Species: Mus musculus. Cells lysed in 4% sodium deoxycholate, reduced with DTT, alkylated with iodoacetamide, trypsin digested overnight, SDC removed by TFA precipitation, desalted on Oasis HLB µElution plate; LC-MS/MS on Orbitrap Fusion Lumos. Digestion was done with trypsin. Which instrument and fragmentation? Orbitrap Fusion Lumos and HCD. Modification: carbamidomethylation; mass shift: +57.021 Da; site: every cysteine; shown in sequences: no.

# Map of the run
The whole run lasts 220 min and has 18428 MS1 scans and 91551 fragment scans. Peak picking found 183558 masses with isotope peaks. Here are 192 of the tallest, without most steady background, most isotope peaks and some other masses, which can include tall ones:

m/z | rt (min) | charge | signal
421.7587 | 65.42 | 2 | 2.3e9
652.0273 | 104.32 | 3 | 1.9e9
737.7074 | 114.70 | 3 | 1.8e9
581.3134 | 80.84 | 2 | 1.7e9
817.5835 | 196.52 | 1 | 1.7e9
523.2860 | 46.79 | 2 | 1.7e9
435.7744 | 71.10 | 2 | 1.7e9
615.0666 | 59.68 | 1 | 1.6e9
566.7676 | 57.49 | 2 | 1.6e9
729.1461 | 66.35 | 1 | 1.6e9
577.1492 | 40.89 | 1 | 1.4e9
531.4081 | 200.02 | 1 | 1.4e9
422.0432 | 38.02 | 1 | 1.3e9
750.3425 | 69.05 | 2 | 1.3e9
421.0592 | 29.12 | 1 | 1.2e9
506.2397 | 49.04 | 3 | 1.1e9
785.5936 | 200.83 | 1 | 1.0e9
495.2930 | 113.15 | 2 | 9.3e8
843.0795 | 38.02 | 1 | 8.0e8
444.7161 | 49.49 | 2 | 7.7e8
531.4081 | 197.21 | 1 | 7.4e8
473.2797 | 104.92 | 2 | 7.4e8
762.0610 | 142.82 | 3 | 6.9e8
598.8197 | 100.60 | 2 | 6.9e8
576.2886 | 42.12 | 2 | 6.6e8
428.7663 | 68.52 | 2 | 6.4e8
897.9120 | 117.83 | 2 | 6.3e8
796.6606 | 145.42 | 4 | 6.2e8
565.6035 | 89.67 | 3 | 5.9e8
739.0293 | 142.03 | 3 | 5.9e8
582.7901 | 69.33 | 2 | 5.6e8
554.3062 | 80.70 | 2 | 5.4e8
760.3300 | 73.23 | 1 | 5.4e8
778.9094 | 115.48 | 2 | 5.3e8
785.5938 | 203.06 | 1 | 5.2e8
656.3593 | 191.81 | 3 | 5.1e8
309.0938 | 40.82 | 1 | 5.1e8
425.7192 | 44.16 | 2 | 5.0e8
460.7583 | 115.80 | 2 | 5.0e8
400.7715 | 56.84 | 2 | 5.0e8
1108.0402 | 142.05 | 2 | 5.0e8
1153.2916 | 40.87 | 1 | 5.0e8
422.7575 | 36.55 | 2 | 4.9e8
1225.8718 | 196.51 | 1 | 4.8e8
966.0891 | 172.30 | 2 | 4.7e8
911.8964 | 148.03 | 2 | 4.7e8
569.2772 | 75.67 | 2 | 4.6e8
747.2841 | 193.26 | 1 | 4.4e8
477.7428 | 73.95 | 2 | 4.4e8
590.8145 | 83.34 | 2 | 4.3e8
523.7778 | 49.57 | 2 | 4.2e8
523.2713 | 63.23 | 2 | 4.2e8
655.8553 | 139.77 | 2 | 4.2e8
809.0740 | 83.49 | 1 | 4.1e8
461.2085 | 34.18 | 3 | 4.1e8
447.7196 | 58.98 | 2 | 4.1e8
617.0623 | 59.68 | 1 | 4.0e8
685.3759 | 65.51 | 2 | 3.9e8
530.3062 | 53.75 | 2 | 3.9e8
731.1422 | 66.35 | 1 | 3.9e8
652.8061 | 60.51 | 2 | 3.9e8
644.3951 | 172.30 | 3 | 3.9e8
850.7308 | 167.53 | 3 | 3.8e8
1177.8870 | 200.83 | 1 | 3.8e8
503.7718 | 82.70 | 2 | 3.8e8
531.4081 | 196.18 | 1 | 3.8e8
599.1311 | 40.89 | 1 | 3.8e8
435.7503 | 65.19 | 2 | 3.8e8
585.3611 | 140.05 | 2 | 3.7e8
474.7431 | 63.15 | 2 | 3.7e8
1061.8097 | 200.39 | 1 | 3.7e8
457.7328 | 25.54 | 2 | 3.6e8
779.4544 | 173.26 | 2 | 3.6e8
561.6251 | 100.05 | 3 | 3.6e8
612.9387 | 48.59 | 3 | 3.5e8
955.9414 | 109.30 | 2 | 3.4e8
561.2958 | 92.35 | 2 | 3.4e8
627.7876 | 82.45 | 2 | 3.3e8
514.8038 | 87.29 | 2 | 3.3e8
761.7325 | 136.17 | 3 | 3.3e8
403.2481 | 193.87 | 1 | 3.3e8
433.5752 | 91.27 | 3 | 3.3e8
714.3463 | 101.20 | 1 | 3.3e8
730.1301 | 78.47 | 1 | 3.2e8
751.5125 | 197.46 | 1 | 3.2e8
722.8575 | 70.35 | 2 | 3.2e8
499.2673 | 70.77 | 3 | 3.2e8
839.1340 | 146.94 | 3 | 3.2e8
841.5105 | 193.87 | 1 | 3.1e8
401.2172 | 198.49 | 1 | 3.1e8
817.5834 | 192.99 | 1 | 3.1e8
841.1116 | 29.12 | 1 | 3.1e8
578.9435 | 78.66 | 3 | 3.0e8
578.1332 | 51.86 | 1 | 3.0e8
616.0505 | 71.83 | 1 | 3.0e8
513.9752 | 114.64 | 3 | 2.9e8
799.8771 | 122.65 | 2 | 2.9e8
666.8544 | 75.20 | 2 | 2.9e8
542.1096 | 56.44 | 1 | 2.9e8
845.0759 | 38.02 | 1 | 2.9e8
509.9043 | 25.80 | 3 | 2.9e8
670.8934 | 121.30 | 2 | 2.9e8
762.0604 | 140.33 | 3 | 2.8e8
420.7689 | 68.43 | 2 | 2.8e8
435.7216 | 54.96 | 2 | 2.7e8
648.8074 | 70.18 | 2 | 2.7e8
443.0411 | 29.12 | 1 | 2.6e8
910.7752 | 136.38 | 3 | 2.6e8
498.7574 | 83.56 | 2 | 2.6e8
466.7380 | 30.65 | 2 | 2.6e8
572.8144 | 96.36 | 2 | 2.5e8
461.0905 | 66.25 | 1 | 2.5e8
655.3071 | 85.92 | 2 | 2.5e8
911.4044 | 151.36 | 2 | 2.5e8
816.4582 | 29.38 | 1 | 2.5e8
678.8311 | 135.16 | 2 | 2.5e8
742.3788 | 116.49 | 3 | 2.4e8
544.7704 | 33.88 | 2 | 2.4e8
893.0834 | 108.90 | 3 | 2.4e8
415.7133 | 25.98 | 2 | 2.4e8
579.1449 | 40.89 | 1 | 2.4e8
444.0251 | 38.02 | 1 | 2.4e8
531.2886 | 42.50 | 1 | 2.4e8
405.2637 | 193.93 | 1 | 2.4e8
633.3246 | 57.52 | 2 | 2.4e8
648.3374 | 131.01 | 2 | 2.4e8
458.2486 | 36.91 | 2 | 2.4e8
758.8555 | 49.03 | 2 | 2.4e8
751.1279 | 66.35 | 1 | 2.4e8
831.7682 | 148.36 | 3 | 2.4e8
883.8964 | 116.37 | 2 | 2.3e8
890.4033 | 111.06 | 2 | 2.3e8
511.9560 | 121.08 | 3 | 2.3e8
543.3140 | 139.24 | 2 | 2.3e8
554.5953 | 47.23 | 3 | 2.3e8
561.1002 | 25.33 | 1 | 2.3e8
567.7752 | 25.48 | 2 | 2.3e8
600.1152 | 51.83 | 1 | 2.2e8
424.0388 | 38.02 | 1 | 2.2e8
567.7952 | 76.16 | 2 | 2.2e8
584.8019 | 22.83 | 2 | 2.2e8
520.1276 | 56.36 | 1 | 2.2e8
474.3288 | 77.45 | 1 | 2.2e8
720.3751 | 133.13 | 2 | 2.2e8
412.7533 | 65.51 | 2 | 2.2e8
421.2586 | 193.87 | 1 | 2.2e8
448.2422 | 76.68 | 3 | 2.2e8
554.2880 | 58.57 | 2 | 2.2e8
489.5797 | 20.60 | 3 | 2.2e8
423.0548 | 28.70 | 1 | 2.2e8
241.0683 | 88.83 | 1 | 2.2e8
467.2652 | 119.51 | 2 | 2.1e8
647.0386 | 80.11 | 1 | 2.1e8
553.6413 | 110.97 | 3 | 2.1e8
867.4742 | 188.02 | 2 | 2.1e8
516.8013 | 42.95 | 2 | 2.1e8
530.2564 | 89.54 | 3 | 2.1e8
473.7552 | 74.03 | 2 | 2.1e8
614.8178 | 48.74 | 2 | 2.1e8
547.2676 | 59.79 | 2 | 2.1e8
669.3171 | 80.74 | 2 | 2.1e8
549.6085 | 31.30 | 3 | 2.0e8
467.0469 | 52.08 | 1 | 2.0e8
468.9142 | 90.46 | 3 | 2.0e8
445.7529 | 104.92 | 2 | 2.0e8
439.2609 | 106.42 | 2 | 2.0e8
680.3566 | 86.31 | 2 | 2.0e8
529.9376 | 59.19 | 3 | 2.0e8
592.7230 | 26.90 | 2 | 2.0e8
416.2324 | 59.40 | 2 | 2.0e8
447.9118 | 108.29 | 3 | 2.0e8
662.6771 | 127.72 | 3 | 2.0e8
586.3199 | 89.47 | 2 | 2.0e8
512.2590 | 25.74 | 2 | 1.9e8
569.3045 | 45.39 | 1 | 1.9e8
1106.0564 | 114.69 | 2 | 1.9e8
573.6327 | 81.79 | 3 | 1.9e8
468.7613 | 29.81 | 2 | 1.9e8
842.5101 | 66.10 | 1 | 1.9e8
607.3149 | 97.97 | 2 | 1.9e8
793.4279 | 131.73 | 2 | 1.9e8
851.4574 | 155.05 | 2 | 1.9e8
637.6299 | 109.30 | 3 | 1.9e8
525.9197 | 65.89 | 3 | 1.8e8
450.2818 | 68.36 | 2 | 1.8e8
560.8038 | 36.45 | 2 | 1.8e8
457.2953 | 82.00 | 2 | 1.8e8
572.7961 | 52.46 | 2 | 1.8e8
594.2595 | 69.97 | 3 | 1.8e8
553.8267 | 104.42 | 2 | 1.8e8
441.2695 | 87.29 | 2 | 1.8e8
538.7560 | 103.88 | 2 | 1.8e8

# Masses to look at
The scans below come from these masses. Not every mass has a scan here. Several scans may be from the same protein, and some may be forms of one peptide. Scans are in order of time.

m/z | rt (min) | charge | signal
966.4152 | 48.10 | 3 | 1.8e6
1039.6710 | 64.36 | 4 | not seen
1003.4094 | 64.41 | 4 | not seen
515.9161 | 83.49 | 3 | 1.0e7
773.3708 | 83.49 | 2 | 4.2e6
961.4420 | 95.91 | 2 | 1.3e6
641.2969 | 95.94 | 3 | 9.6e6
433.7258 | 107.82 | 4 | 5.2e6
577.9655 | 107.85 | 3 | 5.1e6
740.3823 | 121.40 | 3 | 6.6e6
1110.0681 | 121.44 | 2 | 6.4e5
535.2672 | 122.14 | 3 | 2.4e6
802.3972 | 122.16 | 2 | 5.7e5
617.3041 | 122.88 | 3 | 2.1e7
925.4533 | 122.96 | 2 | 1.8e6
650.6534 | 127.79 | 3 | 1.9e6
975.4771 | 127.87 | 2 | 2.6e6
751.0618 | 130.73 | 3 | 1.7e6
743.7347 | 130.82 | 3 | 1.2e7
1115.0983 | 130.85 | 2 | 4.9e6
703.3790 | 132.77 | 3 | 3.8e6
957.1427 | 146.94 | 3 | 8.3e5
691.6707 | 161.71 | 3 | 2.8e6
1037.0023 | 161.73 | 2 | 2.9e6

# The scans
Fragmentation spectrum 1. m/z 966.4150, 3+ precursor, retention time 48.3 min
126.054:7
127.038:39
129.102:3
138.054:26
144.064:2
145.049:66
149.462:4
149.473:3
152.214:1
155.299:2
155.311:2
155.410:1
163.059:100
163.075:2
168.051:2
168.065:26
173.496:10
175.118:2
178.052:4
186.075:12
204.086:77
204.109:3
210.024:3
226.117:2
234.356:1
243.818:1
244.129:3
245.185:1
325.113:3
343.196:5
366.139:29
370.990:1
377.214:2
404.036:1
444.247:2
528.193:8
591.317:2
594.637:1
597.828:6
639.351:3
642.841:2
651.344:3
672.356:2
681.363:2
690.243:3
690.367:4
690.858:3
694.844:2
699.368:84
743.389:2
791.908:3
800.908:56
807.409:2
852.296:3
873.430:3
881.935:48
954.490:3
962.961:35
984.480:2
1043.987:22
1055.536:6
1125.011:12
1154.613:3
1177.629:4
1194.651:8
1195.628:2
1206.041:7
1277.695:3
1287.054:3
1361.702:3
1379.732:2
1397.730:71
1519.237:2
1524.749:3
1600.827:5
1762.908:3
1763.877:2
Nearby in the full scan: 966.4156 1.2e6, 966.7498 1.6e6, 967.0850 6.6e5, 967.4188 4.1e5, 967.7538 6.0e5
What each peak is: HexNAc fragment at 138.05, HexNAc fragment at 144.06, HexNAc-2H2O at 168.07, y1 at 175.12, HexNAc-H2O at 186.08, HexNAc at 204.09, b2-H2O at 226.12, b2 at 244.13, b3 at 343.20, HexHexNAc at 366.14, y3 at 377.21, b4 at 444.25, Hex2HexNAc at 528.19, b5 at 591.32, Y0²⁺ at 597.83, Y1²⁺ at 699.37, Y2²⁺ at 800.91, Y3²⁺ at 881.94, Y4²⁺ at 962.96, Y5²⁺ at 1043.99, Y0 at 1194.65, Y1 at 1397.73, Y2 at 1600.83
Best hit: DKVTFIN(HexNAc2Hex8)TTR, probability 0.90
Protein: Integrin alpha-M (Itgam, P05555)

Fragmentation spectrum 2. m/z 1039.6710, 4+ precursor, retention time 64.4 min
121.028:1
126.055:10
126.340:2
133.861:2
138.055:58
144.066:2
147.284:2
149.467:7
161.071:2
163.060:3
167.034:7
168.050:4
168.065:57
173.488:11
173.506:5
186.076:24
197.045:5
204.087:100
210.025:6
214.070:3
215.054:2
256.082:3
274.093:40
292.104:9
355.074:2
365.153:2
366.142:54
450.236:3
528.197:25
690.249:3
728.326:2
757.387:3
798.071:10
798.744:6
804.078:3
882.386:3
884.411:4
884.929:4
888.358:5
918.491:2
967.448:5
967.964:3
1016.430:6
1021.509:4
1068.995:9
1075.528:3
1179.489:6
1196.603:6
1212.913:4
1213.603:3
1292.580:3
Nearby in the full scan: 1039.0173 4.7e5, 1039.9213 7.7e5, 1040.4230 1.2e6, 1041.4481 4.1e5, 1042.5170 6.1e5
What each peak is: HexNAc fragment at 138.06, HexNAc fragment at 144.07, HexNAc-2H2O at 168.07, HexNAc-H2O at 186.08, HexNAc at 204.09, NeuAc-H2O at 274.09, NeuAc at 292.10, HexHexNAc at 366.14, y4 at 450.24, Hex2HexNAc at 528.20, y6 at 728.33, y15²⁺ at 882.39, y7 at 888.36, Y0²⁺ at 967.45, y8 at 1016.43, Y1²⁺ at 1069.00, y9 at 1179.49, y10 at 1292.58
Best hit: AVNQTGALYQCDYSTSR carrying about 2222 Da of N-glycan of unsettled composition, probability 0.90
Protein: Integrin alpha-M (Itgam, P05555)

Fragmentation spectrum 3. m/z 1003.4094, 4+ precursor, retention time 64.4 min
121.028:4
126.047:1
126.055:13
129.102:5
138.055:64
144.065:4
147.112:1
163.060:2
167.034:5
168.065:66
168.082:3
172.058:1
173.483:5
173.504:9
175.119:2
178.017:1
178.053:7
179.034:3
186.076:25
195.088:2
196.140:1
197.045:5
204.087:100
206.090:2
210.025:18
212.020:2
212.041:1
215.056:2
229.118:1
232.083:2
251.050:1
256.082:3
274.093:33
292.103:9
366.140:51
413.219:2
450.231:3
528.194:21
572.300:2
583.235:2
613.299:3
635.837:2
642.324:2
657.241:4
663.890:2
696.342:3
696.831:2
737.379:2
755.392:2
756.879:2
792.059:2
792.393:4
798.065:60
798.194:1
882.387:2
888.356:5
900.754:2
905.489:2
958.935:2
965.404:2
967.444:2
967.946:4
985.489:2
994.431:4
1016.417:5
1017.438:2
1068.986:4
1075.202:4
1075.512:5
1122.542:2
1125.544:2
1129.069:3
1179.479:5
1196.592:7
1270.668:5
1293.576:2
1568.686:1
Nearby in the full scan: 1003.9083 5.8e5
What each peak is: HexNAc fragment at 138.06, HexNAc fragment at 144.07, HexNAc-2H2O at 168.07, y1 at 175.12, HexNAc-H2O at 186.08, HexNAc at 204.09, NeuAc-H2O at 274.09, NeuAc at 292.10, HexHexNAc at 366.14, b4 at 413.22, y4 at 450.23, Hex2HexNAc at 528.19, y5 at 613.30, b7 at 642.32, HexHexNAcNeuAc at 657.24, b8 at 755.39, y15²⁺ at 882.39, y7 at 888.36, Y0²⁺ at 967.44, Y0²⁺+i at 967.95, y8 at 1016.42, Y1²⁺ at 1068.99, y9 at 1179.48
Best hit: AVN(HexNAc4Hex6NeuAc1)QTGALYQCDYSTSR selected as M+1, probability 0.90
Protein: Integrin alpha-M (Itgam, P05555)

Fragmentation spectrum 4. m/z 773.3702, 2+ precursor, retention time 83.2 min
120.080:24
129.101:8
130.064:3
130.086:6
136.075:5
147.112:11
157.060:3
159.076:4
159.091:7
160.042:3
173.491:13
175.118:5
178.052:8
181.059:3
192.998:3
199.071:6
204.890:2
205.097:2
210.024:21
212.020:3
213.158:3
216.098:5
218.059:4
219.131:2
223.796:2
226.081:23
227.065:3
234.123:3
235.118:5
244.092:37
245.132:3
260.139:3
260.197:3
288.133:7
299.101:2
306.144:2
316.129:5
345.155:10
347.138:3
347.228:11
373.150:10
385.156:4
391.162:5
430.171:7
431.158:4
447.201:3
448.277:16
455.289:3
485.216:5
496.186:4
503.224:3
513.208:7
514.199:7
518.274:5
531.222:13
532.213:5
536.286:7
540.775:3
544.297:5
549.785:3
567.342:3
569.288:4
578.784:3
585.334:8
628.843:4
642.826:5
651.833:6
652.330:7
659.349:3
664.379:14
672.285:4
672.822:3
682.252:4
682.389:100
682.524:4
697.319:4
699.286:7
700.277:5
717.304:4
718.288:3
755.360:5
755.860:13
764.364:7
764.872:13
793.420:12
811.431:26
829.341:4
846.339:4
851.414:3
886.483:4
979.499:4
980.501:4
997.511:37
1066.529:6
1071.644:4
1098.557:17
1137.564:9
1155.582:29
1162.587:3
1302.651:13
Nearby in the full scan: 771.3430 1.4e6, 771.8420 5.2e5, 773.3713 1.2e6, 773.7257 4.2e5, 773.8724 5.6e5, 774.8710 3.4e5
What each peak is: F immonium at 120.08, y1-H2O at 129.10, y1-NH3 at 130.09, y1 at 147.11, internal GT at 159.08, W immonium at 159.09, internal FG at 205.10, a2 at 216.10, b2-H2O at 226.08, b2-NH3 at 227.07, internal PH at 235.12, b2 at 244.09, internal TW-CO at 260.14, y2 at 260.20, internal TW at 288.13, internal FGT at 306.14, internal WE at 316.13, internal GTW at 345.16, y3 at 347.23, b3-H2O at 373.15, b3 at 391.16, b4-H2O at 430.17, b4-NH3 at 431.16, y4 at 448.28, b5-H2O at 531.22, internal PHTSI at 536.29, y9-H2O²⁺ at 540.78, y9²⁺ at 549.79, y10-H2O²⁺ at 569.29, y5 at 585.33, y11-H2O²⁺ at 642.83, y11²⁺ at 651.83, y11²⁺+i at 652.33, y6-H2O at 664.38, y6 at 682.39, b6-H2O at 717.30, b6-NH3 at 718.29, prec-H2O²⁺ at 764.36, prec-H2O²⁺+i at 764.87, y7-H2O at 793.42, y7 at 811.43, b7-H2O at 846.34, y8-H2O at 979.50, y8-H2O+i at 980.50, y8 at 997.51, y9 at 1098.56, y10-H2O at 1137.56, y10 at 1155.58, y11 at 1302.65
Best hit: ENFGTWEPHTSIK, probability 0.99
Protein: Integrin alpha-M (Itgam, P05555)

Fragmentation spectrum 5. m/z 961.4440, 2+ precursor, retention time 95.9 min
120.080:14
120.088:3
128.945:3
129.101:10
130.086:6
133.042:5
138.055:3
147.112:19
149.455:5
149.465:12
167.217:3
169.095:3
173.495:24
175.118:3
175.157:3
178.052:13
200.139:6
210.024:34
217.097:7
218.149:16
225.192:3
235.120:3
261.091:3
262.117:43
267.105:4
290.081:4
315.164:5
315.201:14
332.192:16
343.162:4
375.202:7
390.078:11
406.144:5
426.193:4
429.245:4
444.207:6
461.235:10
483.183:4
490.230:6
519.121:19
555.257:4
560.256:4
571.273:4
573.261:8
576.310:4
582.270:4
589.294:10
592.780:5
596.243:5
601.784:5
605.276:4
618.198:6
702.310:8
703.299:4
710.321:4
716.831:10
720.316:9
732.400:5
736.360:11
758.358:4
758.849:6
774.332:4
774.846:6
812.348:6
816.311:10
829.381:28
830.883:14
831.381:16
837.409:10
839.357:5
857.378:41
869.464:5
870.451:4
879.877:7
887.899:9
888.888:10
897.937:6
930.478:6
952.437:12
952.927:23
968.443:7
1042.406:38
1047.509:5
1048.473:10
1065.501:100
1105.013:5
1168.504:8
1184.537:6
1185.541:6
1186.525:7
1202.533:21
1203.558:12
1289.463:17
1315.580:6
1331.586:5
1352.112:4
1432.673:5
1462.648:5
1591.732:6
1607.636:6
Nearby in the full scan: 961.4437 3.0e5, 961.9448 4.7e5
What each peak is: F immonium at 120.08, y1-H2O at 129.10, y1-NH3 at 130.09, y1 at 147.11, y2-H2O at 200.14, y2 at 218.15, internal HP at 235.12, b2 at 262.12, y3-NH3 at 315.16, y3 at 332.19, internal NLD at 343.16, b3 at 375.20, y4-NH3 at 444.21, y4 at 461.24, internal DTEH at 483.18, b4 at 490.23, y5-H2O at 571.27, b5-H2O at 573.26, y5 at 589.29, y10-H2O²⁺ at 592.78, y10²⁺ at 601.78, internal PMTFQ at 605.28, b6-H2O at 702.31, b6-NH3 at 703.30, y12²⁺ at 716.83, b6 at 720.32, y6 at 736.36, y13²⁺ at 774.33, a7 at 829.38, y14²⁺ at 830.88, y14²⁺+i at 831.38, y7 at 837.41, b7-H2O at 839.36, b7 at 857.38, b15-NH3²⁺ at 879.88, y15²⁺ at 887.90, prec-H2O²⁺ at 952.44, prec-NH3²⁺ at 952.93, y8 at 968.44, y9-H2O at 1047.51, y9-NH3 at 1048.47, y9 at 1065.50, b10-H2O at 1168.50, y10-H2O at 1184.54, y10-NH3 at 1185.54, b10 at 1186.53, b11-H2O at 1315.58, y11 at 1331.59, y12 at 1432.67
Best hit: FNLDTEHPMTFQENAK, probability 0.99
Protein: Integrin alpha-M (Itgam, P05555)

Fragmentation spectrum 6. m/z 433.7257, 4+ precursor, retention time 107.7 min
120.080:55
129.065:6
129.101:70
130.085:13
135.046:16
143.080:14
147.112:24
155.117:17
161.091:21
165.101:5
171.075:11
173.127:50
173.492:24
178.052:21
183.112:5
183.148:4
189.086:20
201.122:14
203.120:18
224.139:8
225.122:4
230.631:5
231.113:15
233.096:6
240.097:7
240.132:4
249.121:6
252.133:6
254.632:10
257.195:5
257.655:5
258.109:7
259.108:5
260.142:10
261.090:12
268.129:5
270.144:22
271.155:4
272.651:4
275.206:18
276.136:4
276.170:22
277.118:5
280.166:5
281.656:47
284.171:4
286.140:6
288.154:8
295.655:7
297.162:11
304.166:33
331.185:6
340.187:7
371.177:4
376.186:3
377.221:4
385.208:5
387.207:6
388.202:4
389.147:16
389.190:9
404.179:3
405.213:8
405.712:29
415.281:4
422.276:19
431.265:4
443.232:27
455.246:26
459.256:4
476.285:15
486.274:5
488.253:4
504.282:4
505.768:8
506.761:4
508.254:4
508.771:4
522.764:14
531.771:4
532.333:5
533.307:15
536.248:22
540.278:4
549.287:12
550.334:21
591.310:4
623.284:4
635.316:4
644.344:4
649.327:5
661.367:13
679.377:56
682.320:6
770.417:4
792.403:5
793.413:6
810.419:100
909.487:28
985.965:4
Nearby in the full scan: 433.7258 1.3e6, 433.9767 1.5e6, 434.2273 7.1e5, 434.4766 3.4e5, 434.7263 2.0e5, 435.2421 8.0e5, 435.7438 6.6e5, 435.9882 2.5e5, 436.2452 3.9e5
What each peak is: F immonium at 120.08, y1-H2O at 129.10, y1-NH3 at 130.09, y1 at 147.11, y2-H2O at 257.20, b2 at 260.14, internal VST-H2O at 270.14, y2 at 275.21, internal VST at 288.15, y5-H2O²⁺ at 331.19, y5²⁺ at 340.19, b3-H2O at 371.18, internal EFV at 376.19, internal MEQ at 389.15, b3 at 389.19, internal KEF at 405.21, y6²⁺ at 405.71, y3 at 422.28, y7²⁺ at 455.25, internal KEFV at 504.28, y8²⁺ at 505.77, a4 at 508.25, y4-NH3 at 533.31, b4 at 536.25, y9-H2O²⁺ at 540.28, y9²⁺ at 549.29, y4 at 550.33, b5 at 635.32, y5-H2O at 661.37, y5 at 679.38, y6-H2O at 792.40, y6 at 810.42, y7 at 909.49
Best hit: MKEFVSTVMEQFKK, probability 0.99
Protein: Integrin alpha-M (Itgam, P05555)

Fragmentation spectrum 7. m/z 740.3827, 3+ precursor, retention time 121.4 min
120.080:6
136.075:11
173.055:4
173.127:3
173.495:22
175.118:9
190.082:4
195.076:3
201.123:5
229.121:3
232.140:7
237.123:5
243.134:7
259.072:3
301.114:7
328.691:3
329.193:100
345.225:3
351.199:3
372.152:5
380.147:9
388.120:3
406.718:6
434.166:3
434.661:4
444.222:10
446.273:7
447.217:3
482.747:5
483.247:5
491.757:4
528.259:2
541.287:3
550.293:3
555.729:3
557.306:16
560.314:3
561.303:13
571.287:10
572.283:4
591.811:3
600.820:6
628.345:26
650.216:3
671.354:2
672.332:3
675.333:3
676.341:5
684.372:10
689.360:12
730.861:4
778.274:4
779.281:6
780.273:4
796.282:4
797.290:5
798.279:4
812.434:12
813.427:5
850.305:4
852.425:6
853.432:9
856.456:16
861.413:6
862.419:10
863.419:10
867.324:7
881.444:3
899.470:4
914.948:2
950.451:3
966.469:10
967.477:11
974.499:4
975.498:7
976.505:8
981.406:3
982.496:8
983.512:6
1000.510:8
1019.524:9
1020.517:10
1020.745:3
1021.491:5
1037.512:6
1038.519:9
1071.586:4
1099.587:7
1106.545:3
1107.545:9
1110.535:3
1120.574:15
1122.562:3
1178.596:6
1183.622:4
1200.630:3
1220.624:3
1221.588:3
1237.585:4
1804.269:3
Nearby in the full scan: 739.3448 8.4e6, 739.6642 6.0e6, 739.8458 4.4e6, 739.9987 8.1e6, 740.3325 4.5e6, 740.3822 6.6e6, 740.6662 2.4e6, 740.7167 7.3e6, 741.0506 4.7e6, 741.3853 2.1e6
What each peak is: Y immonium at 136.08, internal GD at 173.06, y1 at 175.12, internal TV at 201.12, internal DI at 229.12, y2 at 232.14, y3 at 329.19, internal TYD at 380.15, b7²⁺ at 406.72, y4 at 444.22, b9-H2O²⁺ at 491.76, b10-H2O²⁺ at 541.29, b10²⁺ at 550.29, y5 at 557.31, b5 at 571.29, b11-H2O²⁺ at 591.81, b11²⁺ at 600.82, y6 at 628.35, b6 at 684.37, b13-H2O²⁺ at 730.86, b7 at 812.43, y8 at 856.46, b8-H2O at 881.44, b8 at 899.47, y18-H2O²⁺ at 966.47, b9-H2O at 982.50, b9 at 1000.51, y9 at 1019.52, a10 at 1071.59, b10 at 1099.59, y10 at 1120.57, b11 at 1200.63
Best hit: LREGDIQSTVTYDLALDPGR, probability 0.99
Protein: a variant or close relative of Integrin alpha-M (Itgam, P05555)
Probable co-eluting peptide: EM(ox)EENFALEAANYQDTIGR/3 at m/z 739.66, with y3 at 345.23, y4 at 446.27, y5 at 561.30, y6 at 689.36, b6 at 796.28, y7 at 852.43, b7 at 867.32, y9 at 1037.51, y11 at 1237.59

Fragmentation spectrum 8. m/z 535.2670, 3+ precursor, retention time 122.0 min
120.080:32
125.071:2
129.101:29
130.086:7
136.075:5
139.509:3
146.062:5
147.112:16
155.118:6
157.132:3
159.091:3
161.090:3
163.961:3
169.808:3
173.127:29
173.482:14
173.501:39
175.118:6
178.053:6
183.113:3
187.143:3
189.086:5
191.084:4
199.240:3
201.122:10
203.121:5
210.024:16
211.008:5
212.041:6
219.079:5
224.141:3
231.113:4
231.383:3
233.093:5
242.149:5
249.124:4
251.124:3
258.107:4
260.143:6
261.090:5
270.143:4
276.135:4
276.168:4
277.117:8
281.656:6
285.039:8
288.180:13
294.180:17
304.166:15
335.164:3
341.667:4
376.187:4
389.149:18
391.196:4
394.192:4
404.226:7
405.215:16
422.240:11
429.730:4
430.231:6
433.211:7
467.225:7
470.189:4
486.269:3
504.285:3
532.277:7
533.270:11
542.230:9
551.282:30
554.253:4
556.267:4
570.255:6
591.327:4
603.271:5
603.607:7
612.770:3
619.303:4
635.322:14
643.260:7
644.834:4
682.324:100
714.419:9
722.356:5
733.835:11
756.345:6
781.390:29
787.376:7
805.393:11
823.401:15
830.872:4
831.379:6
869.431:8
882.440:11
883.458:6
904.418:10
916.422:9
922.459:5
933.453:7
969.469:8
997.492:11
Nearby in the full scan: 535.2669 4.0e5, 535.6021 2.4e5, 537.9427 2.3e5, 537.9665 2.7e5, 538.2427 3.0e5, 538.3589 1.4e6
Compared with scan 6, the neutral mass is about 128.09 Da lighter. Shared peaks include that scan's b2, b5 and y1. Moved by the same mass, divided by the ion's charge: scan 6's y3 to 294.18 (y2 here), y4 to 422.24 (y3 here), y5 to 551.28 (y4 here), y6 to 682.32 (y5 here), y6²⁺ to 341.67 (y5²⁺ here).
What each peak is: F immonium at 120.08, y1-H2O at 129.10, y1-NH3 at 130.09, y1 at 147.11, b2 at 260.14, y2-H2O at 276.17, y2 at 294.18, y5²⁺ at 341.67, internal EFV at 376.19, internal MEQ at 389.15, y6²⁺ at 391.20, y3-H2O at 404.23, y3-NH3 at 405.22, y3 at 422.24, y7-NH3²⁺ at 433.21, internal KEFV at 504.29, y4-H2O at 533.27, y4 at 551.28, b5 at 635.32, y5 at 682.32, b6 at 722.36, y6 at 781.39, b7-H2O at 805.39, b7 at 823.40, y7 at 882.44, b8 at 922.46, y8 at 969.47
Best hit: MKEFVSTVMEQFK, probability 0.99
Protein: Integrin alpha-M (Itgam, P05555)

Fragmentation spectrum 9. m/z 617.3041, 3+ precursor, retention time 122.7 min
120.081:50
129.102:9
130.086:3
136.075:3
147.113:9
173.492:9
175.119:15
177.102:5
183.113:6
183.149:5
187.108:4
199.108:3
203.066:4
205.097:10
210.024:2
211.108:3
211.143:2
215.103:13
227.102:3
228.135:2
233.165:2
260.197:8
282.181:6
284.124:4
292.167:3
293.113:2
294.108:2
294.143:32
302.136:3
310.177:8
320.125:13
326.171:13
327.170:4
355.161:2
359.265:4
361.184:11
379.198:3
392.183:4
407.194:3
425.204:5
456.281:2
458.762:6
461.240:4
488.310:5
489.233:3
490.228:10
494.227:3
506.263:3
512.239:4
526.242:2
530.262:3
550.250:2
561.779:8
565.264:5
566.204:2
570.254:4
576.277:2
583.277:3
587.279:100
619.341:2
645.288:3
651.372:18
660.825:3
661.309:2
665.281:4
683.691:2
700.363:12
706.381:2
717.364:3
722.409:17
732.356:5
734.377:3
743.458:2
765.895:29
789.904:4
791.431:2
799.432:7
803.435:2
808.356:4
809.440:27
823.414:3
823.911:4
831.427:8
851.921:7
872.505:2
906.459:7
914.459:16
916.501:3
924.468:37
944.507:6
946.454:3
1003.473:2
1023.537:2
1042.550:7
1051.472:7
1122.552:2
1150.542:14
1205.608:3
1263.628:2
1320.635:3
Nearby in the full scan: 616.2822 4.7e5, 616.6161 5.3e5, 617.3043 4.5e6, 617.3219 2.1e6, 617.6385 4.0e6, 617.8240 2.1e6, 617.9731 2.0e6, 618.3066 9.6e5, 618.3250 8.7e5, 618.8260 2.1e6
What each peak is: F immonium at 120.08, Y immonium at 136.08, y1 at 175.12, a2 at 177.10, internal PL-CO at 183.15, internal DV-CO at 187.11, internal PE-CO at 199.11, b2 at 205.10, internal PL at 211.14, internal DV at 215.10, internal PE at 227.10, internal YK at 292.17, y5²⁺ at 294.14, b3 at 320.13, internal DPL at 326.17, y3 at 361.18, internal LDY at 392.18, internal DYK at 407.19, internal KDVI at 456.28, internal PLDY at 489.23, y4 at 490.23, internal YKDV at 506.26, b9²⁺ at 526.24, b5 at 530.26, y5-NH3 at 570.25, y5 at 587.28, b6 at 645.29, y11²⁺ at 660.83, y6 at 700.36, y12²⁺ at 717.36, internal PLDYKD at 732.36, y13²⁺ at 765.90, y7 at 799.43, b7 at 808.36, y14²⁺ at 823.41, y14²⁺+i at 823.91, y15²⁺ at 851.92, y8 at 914.46, y9 at 1042.55, b9 at 1051.47, a10 at 1122.55, b10 at 1150.54, y10 at 1205.61, b11 at 1263.63, y11 at 1320.64
Best hit: FGDPLDYKDVIPEADR, probability 0.99
Protein: Integrin alpha-M (Itgam, P05555)

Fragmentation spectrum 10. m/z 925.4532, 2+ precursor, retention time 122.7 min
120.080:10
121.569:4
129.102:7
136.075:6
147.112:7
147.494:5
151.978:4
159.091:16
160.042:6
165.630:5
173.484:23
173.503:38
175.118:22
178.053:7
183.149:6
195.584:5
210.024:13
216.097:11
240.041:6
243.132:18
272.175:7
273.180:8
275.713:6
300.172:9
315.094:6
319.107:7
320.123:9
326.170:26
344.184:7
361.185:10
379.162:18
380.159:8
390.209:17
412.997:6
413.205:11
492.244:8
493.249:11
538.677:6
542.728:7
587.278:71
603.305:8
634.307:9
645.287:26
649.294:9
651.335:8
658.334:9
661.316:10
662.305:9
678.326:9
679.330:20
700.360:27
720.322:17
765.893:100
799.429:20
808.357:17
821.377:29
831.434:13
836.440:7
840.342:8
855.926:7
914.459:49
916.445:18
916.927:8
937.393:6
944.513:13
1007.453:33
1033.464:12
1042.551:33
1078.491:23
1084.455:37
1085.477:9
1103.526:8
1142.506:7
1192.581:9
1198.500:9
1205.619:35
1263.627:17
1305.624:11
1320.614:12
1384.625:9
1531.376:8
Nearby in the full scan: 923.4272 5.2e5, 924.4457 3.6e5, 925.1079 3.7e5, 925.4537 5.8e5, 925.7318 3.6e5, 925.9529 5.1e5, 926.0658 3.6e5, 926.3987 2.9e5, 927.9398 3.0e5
Same neutral mass as scan 9, in a different charge state and at about the same time. Recurring here: that scan's y3, y5, y6, y7, y8, y9, y10 and y13²⁺.
What each peak is: F immonium at 120.08, Y immonium at 136.08, y1 at 175.12, b3 at 320.12, internal DPL at 326.17, y3 at 361.19, y5 at 587.28, y10²⁺ at 603.31, b6 at 645.29, y6 at 700.36, y13²⁺ at 765.89, y7 at 799.43, b7 at 808.36, y8 at 914.46, prec-H2O²⁺ at 916.45, prec-NH3²⁺ at 916.93, b9-H2O at 1033.46, y9 at 1042.55, y10 at 1205.62, b11 at 1263.63
Best hit: FGDPLDYKDVIPEADR, probability 0.99
Protein: Integrin alpha-M (Itgam, P05555)

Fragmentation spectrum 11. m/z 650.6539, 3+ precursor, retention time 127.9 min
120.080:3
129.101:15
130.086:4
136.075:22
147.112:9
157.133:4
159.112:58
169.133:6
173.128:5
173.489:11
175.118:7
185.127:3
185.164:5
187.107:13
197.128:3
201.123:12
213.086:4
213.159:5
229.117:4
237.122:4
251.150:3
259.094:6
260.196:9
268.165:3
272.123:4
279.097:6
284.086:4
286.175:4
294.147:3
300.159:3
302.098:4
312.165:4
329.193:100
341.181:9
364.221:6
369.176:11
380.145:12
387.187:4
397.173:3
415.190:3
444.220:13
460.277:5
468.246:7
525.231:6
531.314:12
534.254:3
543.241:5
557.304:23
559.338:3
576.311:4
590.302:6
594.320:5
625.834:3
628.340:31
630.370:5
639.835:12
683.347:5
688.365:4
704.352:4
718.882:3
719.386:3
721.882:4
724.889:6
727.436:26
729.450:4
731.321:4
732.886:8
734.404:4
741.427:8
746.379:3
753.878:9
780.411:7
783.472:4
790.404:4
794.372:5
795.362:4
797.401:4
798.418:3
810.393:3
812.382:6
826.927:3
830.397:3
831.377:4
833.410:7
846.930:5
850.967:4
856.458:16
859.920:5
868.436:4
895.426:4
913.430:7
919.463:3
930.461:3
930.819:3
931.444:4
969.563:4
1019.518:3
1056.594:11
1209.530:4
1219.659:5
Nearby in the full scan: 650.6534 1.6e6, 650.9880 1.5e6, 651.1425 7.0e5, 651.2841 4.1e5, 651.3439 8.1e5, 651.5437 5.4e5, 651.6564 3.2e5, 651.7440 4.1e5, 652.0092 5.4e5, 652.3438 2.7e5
Relative to scan 7, this peptide measures about 269.19 Da lighter. Shared peaks include that scan's y1, y3, y4, y5, y6, y8 and y9. Shifted by that mass: that scan's b5 to 302.10 (b3 here), b7 to 543.24 (b5 here), b9 to 731.32 (b7 here), b10 to 830.40 (b8 here), b11 to 931.44 (b9 here).
What each peak is: Y immonium at 136.08, y1 at 175.12, b3-H2O at 284.09, b3 at 302.10, y3-NH3 at 312.17, y3 at 329.19, internal TYD at 380.15, b4-H2O at 397.17, y4 at 444.22, b5-H2O at 525.23, b5 at 543.24, y5 at 557.30, y6 at 628.34, y13²⁺ at 704.35, b7 at 731.32, y7 at 741.43, b8-H2O at 812.38, b8 at 830.40, y8 at 856.46, b9-H2O at 913.43, b9 at 931.44, y9 at 1019.52, b11 at 1209.53
Best hit: EGDIQSTVTYDLALDPGR, probability 0.99
Protein: a variant or close relative of Integrin alpha-M (Itgam, P05555)

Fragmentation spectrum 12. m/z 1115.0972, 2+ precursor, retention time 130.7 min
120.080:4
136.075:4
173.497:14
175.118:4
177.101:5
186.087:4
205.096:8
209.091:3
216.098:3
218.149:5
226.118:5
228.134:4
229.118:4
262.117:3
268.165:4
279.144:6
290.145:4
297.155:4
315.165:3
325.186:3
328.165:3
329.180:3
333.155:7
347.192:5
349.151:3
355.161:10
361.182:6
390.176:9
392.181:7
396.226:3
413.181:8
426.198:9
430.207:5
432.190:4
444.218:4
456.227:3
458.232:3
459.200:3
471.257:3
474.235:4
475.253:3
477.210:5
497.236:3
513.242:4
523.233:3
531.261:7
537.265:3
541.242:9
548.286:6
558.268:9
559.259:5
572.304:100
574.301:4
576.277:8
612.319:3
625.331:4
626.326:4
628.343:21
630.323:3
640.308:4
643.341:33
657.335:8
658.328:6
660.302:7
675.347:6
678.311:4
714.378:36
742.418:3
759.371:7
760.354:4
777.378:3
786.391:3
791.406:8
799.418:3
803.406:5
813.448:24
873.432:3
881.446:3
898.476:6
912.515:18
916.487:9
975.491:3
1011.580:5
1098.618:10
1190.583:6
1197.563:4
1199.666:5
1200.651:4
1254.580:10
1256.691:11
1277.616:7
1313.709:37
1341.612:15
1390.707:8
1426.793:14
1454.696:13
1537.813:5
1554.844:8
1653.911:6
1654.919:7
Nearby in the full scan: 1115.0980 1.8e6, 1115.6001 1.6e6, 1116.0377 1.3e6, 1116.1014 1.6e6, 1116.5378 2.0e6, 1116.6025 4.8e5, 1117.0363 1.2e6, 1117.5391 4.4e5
What each peak is: F immonium at 120.08, a2 at 177.10, internal GQ at 186.09, b2 at 205.10, internal QS at 216.10, y2 at 218.15, internal PQ at 226.12, internal VQ at 228.13, b3 at 262.12, internal APQ at 297.16, internal QSV at 315.17, y3-H2O at 329.18, internal FGQ at 333.16, y3 at 347.19, internal PQE at 355.16, b4 at 390.18, internal APQE at 426.20, y4-NH3 at 458.23, b5-H2O at 459.20, y4 at 475.25, b5 at 477.21, a6 at 548.29, b6-H2O at 558.27, b6-NH3 at 559.26, y5 at 572.30, b6 at 576.28, y6-H2O at 625.33, y6 at 643.34, b7-H2O at 657.34, b7-NH3 at 658.33, b7 at 675.35, y7 at 714.38, b8 at 803.41, y8 at 813.45, b9-H2O at 898.48, y9 at 912.52, b9 at 916.49, y10 at 1011.58, y11 at 1098.62, y12 at 1199.67, y13 at 1256.69, y14 at 1313.71, y15 at 1426.79, y16-NH3 at 1537.81, y16 at 1554.84, y17 at 1653.91, y17+i at 1654.92
Best hit: GFGQSVVQLGGTSVVVAAPQEAK, probability 0.99
Protein: a variant or close relative of Integrin alpha-M (Itgam, P05555)
Probable co-eluting peptide: DLYANTVLSGGTTM(ox)YPGIADR/2 at m/z 1116.04, with y1 at 175.12, b2 at 229.12, y2 at 290.15, y3 at 361.18, b3 at 392.18, y6 at 628.34, b6 at 678.31, b7 at 777.38, y7 at 791.41, y11 at 1197.56, y12 at 1254.58, y13 at 1341.61, y14 at 1454.70

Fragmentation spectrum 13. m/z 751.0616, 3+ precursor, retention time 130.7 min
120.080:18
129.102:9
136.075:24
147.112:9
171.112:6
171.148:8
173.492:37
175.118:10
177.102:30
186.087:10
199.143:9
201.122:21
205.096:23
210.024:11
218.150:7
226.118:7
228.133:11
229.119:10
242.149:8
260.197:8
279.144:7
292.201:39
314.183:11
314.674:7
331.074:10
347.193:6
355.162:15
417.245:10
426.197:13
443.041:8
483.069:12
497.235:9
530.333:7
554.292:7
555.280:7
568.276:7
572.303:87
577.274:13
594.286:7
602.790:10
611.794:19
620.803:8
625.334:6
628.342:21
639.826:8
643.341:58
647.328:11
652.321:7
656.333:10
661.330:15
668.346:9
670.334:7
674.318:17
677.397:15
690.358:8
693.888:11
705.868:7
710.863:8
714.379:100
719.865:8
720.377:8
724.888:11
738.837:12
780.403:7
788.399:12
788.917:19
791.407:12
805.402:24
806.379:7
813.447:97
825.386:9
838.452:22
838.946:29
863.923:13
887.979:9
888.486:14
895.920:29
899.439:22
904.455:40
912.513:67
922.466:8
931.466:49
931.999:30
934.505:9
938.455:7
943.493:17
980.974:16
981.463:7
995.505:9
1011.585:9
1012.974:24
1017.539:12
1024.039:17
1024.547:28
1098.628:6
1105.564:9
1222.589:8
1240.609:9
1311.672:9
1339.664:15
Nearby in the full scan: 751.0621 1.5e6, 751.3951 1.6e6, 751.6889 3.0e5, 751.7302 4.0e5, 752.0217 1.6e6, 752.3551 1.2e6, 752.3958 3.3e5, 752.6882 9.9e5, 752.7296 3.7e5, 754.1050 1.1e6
What each peak is: none
Best hit: unidentified

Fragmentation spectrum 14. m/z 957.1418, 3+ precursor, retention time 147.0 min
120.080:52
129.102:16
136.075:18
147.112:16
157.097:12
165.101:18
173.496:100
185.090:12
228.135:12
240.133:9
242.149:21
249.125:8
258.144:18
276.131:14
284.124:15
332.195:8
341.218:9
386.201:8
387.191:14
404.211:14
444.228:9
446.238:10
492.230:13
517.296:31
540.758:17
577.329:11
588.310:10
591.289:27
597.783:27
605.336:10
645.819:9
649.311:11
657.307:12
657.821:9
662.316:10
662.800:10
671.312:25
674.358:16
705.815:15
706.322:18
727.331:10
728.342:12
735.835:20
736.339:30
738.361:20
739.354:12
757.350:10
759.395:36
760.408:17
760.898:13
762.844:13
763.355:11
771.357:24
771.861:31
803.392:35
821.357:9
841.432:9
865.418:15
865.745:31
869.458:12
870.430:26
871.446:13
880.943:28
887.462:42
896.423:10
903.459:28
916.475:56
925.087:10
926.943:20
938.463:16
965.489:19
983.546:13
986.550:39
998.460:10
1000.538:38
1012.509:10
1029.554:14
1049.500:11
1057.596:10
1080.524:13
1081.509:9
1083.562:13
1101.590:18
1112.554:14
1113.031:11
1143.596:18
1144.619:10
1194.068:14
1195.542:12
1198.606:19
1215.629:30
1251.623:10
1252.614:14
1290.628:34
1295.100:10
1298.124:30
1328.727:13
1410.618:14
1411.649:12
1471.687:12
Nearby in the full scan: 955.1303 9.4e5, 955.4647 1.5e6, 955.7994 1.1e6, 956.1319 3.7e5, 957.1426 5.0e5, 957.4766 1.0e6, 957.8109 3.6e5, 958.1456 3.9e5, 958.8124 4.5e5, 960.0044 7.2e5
What each peak is: F immonium at 120.08, y1-H2O at 129.10, y1 at 147.11, y2-H2O at 258.14, y3-H2O at 386.20, y3-NH3 at 387.19, y3 at 404.21, y7²⁺ at 444.23, b5 at 492.23, y4 at 517.30, b10²⁺ at 540.76, b6 at 591.29, b11²⁺ at 597.78, b12-H2O²⁺ at 662.32, b12-NH3²⁺ at 662.80, b12²⁺ at 671.31, b13-NH3²⁺ at 727.33, b13²⁺ at 735.84, b13²⁺+i at 736.34, b7 at 738.36, y6 at 759.40, b14-NH3²⁺ at 762.84, b14²⁺ at 771.36, b14²⁺+i at 771.86, y7-H2O at 869.46, y7-NH3 at 870.43, y7 at 887.46, b17-NH3²⁺ at 926.94, b9 at 965.49, y8 at 1000.54, b10 at 1080.52, y9-H2O at 1083.56, y9 at 1101.59, b20²⁺ at 1113.03, y10-NH3 at 1198.61, y10 at 1215.63, y11 at 1328.73
Best hit: PAGEHVFQVDNFEALNTIQNQLQEK, probability 0.99
Protein: Integrin alpha-M (Itgam, P05555)

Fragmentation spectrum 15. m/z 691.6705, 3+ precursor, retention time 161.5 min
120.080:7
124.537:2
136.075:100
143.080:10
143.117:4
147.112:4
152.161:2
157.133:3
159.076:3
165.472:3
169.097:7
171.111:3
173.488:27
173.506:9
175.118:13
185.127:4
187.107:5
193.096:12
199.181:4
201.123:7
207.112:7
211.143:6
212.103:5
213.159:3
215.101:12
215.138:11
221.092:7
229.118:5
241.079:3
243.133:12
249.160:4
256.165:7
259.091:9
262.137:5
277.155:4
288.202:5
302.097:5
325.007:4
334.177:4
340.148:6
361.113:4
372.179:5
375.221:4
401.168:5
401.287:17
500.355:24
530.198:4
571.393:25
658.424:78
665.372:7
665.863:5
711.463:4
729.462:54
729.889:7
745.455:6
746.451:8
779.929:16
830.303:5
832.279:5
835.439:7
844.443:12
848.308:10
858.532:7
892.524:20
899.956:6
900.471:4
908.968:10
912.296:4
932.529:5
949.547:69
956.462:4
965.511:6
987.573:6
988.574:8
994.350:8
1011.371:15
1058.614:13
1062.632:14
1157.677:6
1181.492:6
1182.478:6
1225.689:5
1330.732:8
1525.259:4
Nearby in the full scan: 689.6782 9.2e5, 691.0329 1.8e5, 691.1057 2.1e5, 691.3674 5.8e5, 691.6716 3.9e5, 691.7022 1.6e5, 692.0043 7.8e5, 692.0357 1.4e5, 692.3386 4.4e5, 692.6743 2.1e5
What each peak is: Y immonium at 136.08, internal LG-CO at 143.12, internal AS at 159.08, internal LG at 171.11, y1 at 175.12, a2 at 187.11, internal GY-CO at 193.10, internal VI at 213.16, b2 at 215.10, internal GY at 221.09, internal YL-CO at 249.16, internal YL at 277.16, y2 at 288.20, internal YLG at 334.18, y3 at 401.29, y4 at 500.36, y5 at 571.39, y6 at 658.42, y7 at 729.46, b8-H2O at 830.30, b8 at 848.31, y8 at 892.52, y9 at 949.55, b9-NH3 at 994.35, b9 at 1011.37, y10 at 1062.63, y11 at 1225.69
Best hit: VDSDMNDAYLGYASAVILR, probability 0.99
Protein: Integrin alpha-M (Itgam, P05555)

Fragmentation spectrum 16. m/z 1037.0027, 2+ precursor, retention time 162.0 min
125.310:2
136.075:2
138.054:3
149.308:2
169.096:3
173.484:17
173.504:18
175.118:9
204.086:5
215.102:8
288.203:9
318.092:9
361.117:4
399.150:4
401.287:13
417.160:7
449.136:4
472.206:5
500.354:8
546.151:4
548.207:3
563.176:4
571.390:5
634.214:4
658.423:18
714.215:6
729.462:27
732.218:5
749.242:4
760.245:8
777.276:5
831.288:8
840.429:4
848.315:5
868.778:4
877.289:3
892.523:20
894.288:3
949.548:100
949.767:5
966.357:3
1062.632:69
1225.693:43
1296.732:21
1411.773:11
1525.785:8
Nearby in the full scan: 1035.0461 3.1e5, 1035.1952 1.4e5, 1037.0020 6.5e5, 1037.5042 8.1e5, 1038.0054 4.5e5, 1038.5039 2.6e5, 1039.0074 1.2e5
The same neutral mass as scan 15, at another charge and at about the same time. The peaks in common include that scan's y4, y5, y6, y7, y8, y9, y10 and y11.
What each peak is: Y immonium at 136.08, y1 at 175.12, b2 at 215.10, y2 at 288.20, internal DSD at 318.09, internal DMN at 361.12, b4-H2O at 399.15, y3 at 401.29, b4 at 417.16, internal DSDM at 449.14, y4 at 500.35, b5 at 548.21, y5 at 571.39, y6 at 658.42, y7 at 729.46, b7-NH3 at 760.25, b7 at 777.28, b8-NH3 at 831.29, b8 at 848.32, y8 at 892.52, y9 at 949.55, y10 at 1062.63, y11 at 1225.69, y12 at 1296.73, y13 at 1411.77, y14 at 1525.79
Best hit: VDSDMNDAYLGYASAVILR, probability 0.99
Protein: Integrin alpha-M (Itgam, P05555)

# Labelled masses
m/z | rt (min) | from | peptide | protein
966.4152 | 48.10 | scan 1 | DKVTFIN(HexNAc2Hex8)TTR | Itgam
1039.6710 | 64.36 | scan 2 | AVNQTGALYQCDYSTSR, glycosylated (about 2222 Da of glycan, composition uncertain) | Itgam
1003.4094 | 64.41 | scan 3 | AVN(HexNAc4Hex6NeuAc1)QTGALYQCDYSTSR selected as M+1 | Itgam
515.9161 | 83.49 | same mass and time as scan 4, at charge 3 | ENFGTWEPHTSIK | Itgam
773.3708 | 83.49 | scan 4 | ENFGTWEPHTSIK | Itgam
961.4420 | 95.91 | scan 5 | FNLDTEHPMTFQENAK | Itgam
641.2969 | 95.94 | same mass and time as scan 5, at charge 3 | FNLDTEHPMTFQENAK | Itgam
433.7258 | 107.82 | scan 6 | MKEFVSTVMEQFKK | Itgam
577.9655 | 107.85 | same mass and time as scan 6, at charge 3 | MKEFVSTVMEQFKK | Itgam
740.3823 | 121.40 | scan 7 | LREGDIQSTVTYDLALDPGR | a variant or close relative of Itgam
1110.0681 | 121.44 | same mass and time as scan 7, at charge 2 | LREGDIQSTVTYDLALDPGR | a variant or close relative of Itgam
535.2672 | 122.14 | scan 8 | MKEFVSTVMEQFK | Itgam
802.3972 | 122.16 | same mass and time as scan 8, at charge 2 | MKEFVSTVMEQFK | Itgam
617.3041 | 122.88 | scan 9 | FGDPLDYKDVIPEADR | Itgam
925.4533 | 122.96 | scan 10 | FGDPLDYKDVIPEADR | Itgam
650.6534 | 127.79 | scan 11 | EGDIQSTVTYDLALDPGR | a variant or close relative of Itgam
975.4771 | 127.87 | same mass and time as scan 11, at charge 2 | EGDIQSTVTYDLALDPGR | a variant or close relative of Itgam
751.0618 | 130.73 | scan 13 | unknown | -
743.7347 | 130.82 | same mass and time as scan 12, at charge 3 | GFGQSVVQLGGTSVVVAAPQEAK | a variant or close relative of Itgam
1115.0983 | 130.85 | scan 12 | GFGQSVVQLGGTSVVVAAPQEAK | a variant or close relative of Itgam
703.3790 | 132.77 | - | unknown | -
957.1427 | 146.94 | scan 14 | PAGEHVFQVDNFEALNTIQNQLQEK | Itgam
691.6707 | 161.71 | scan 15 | VDSDMNDAYLGYASAVILR | Itgam
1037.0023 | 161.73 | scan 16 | VDSDMNDAYLGYASAVILR | Itgam

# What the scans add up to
- Scans 1, 2, 3, 4, 5, 6, 7, 8, 9, 10, 11, 12, 14, 15 and 16: 12 peptides of Integrin alpha-M (Itgam, P05555) or of its close relatives.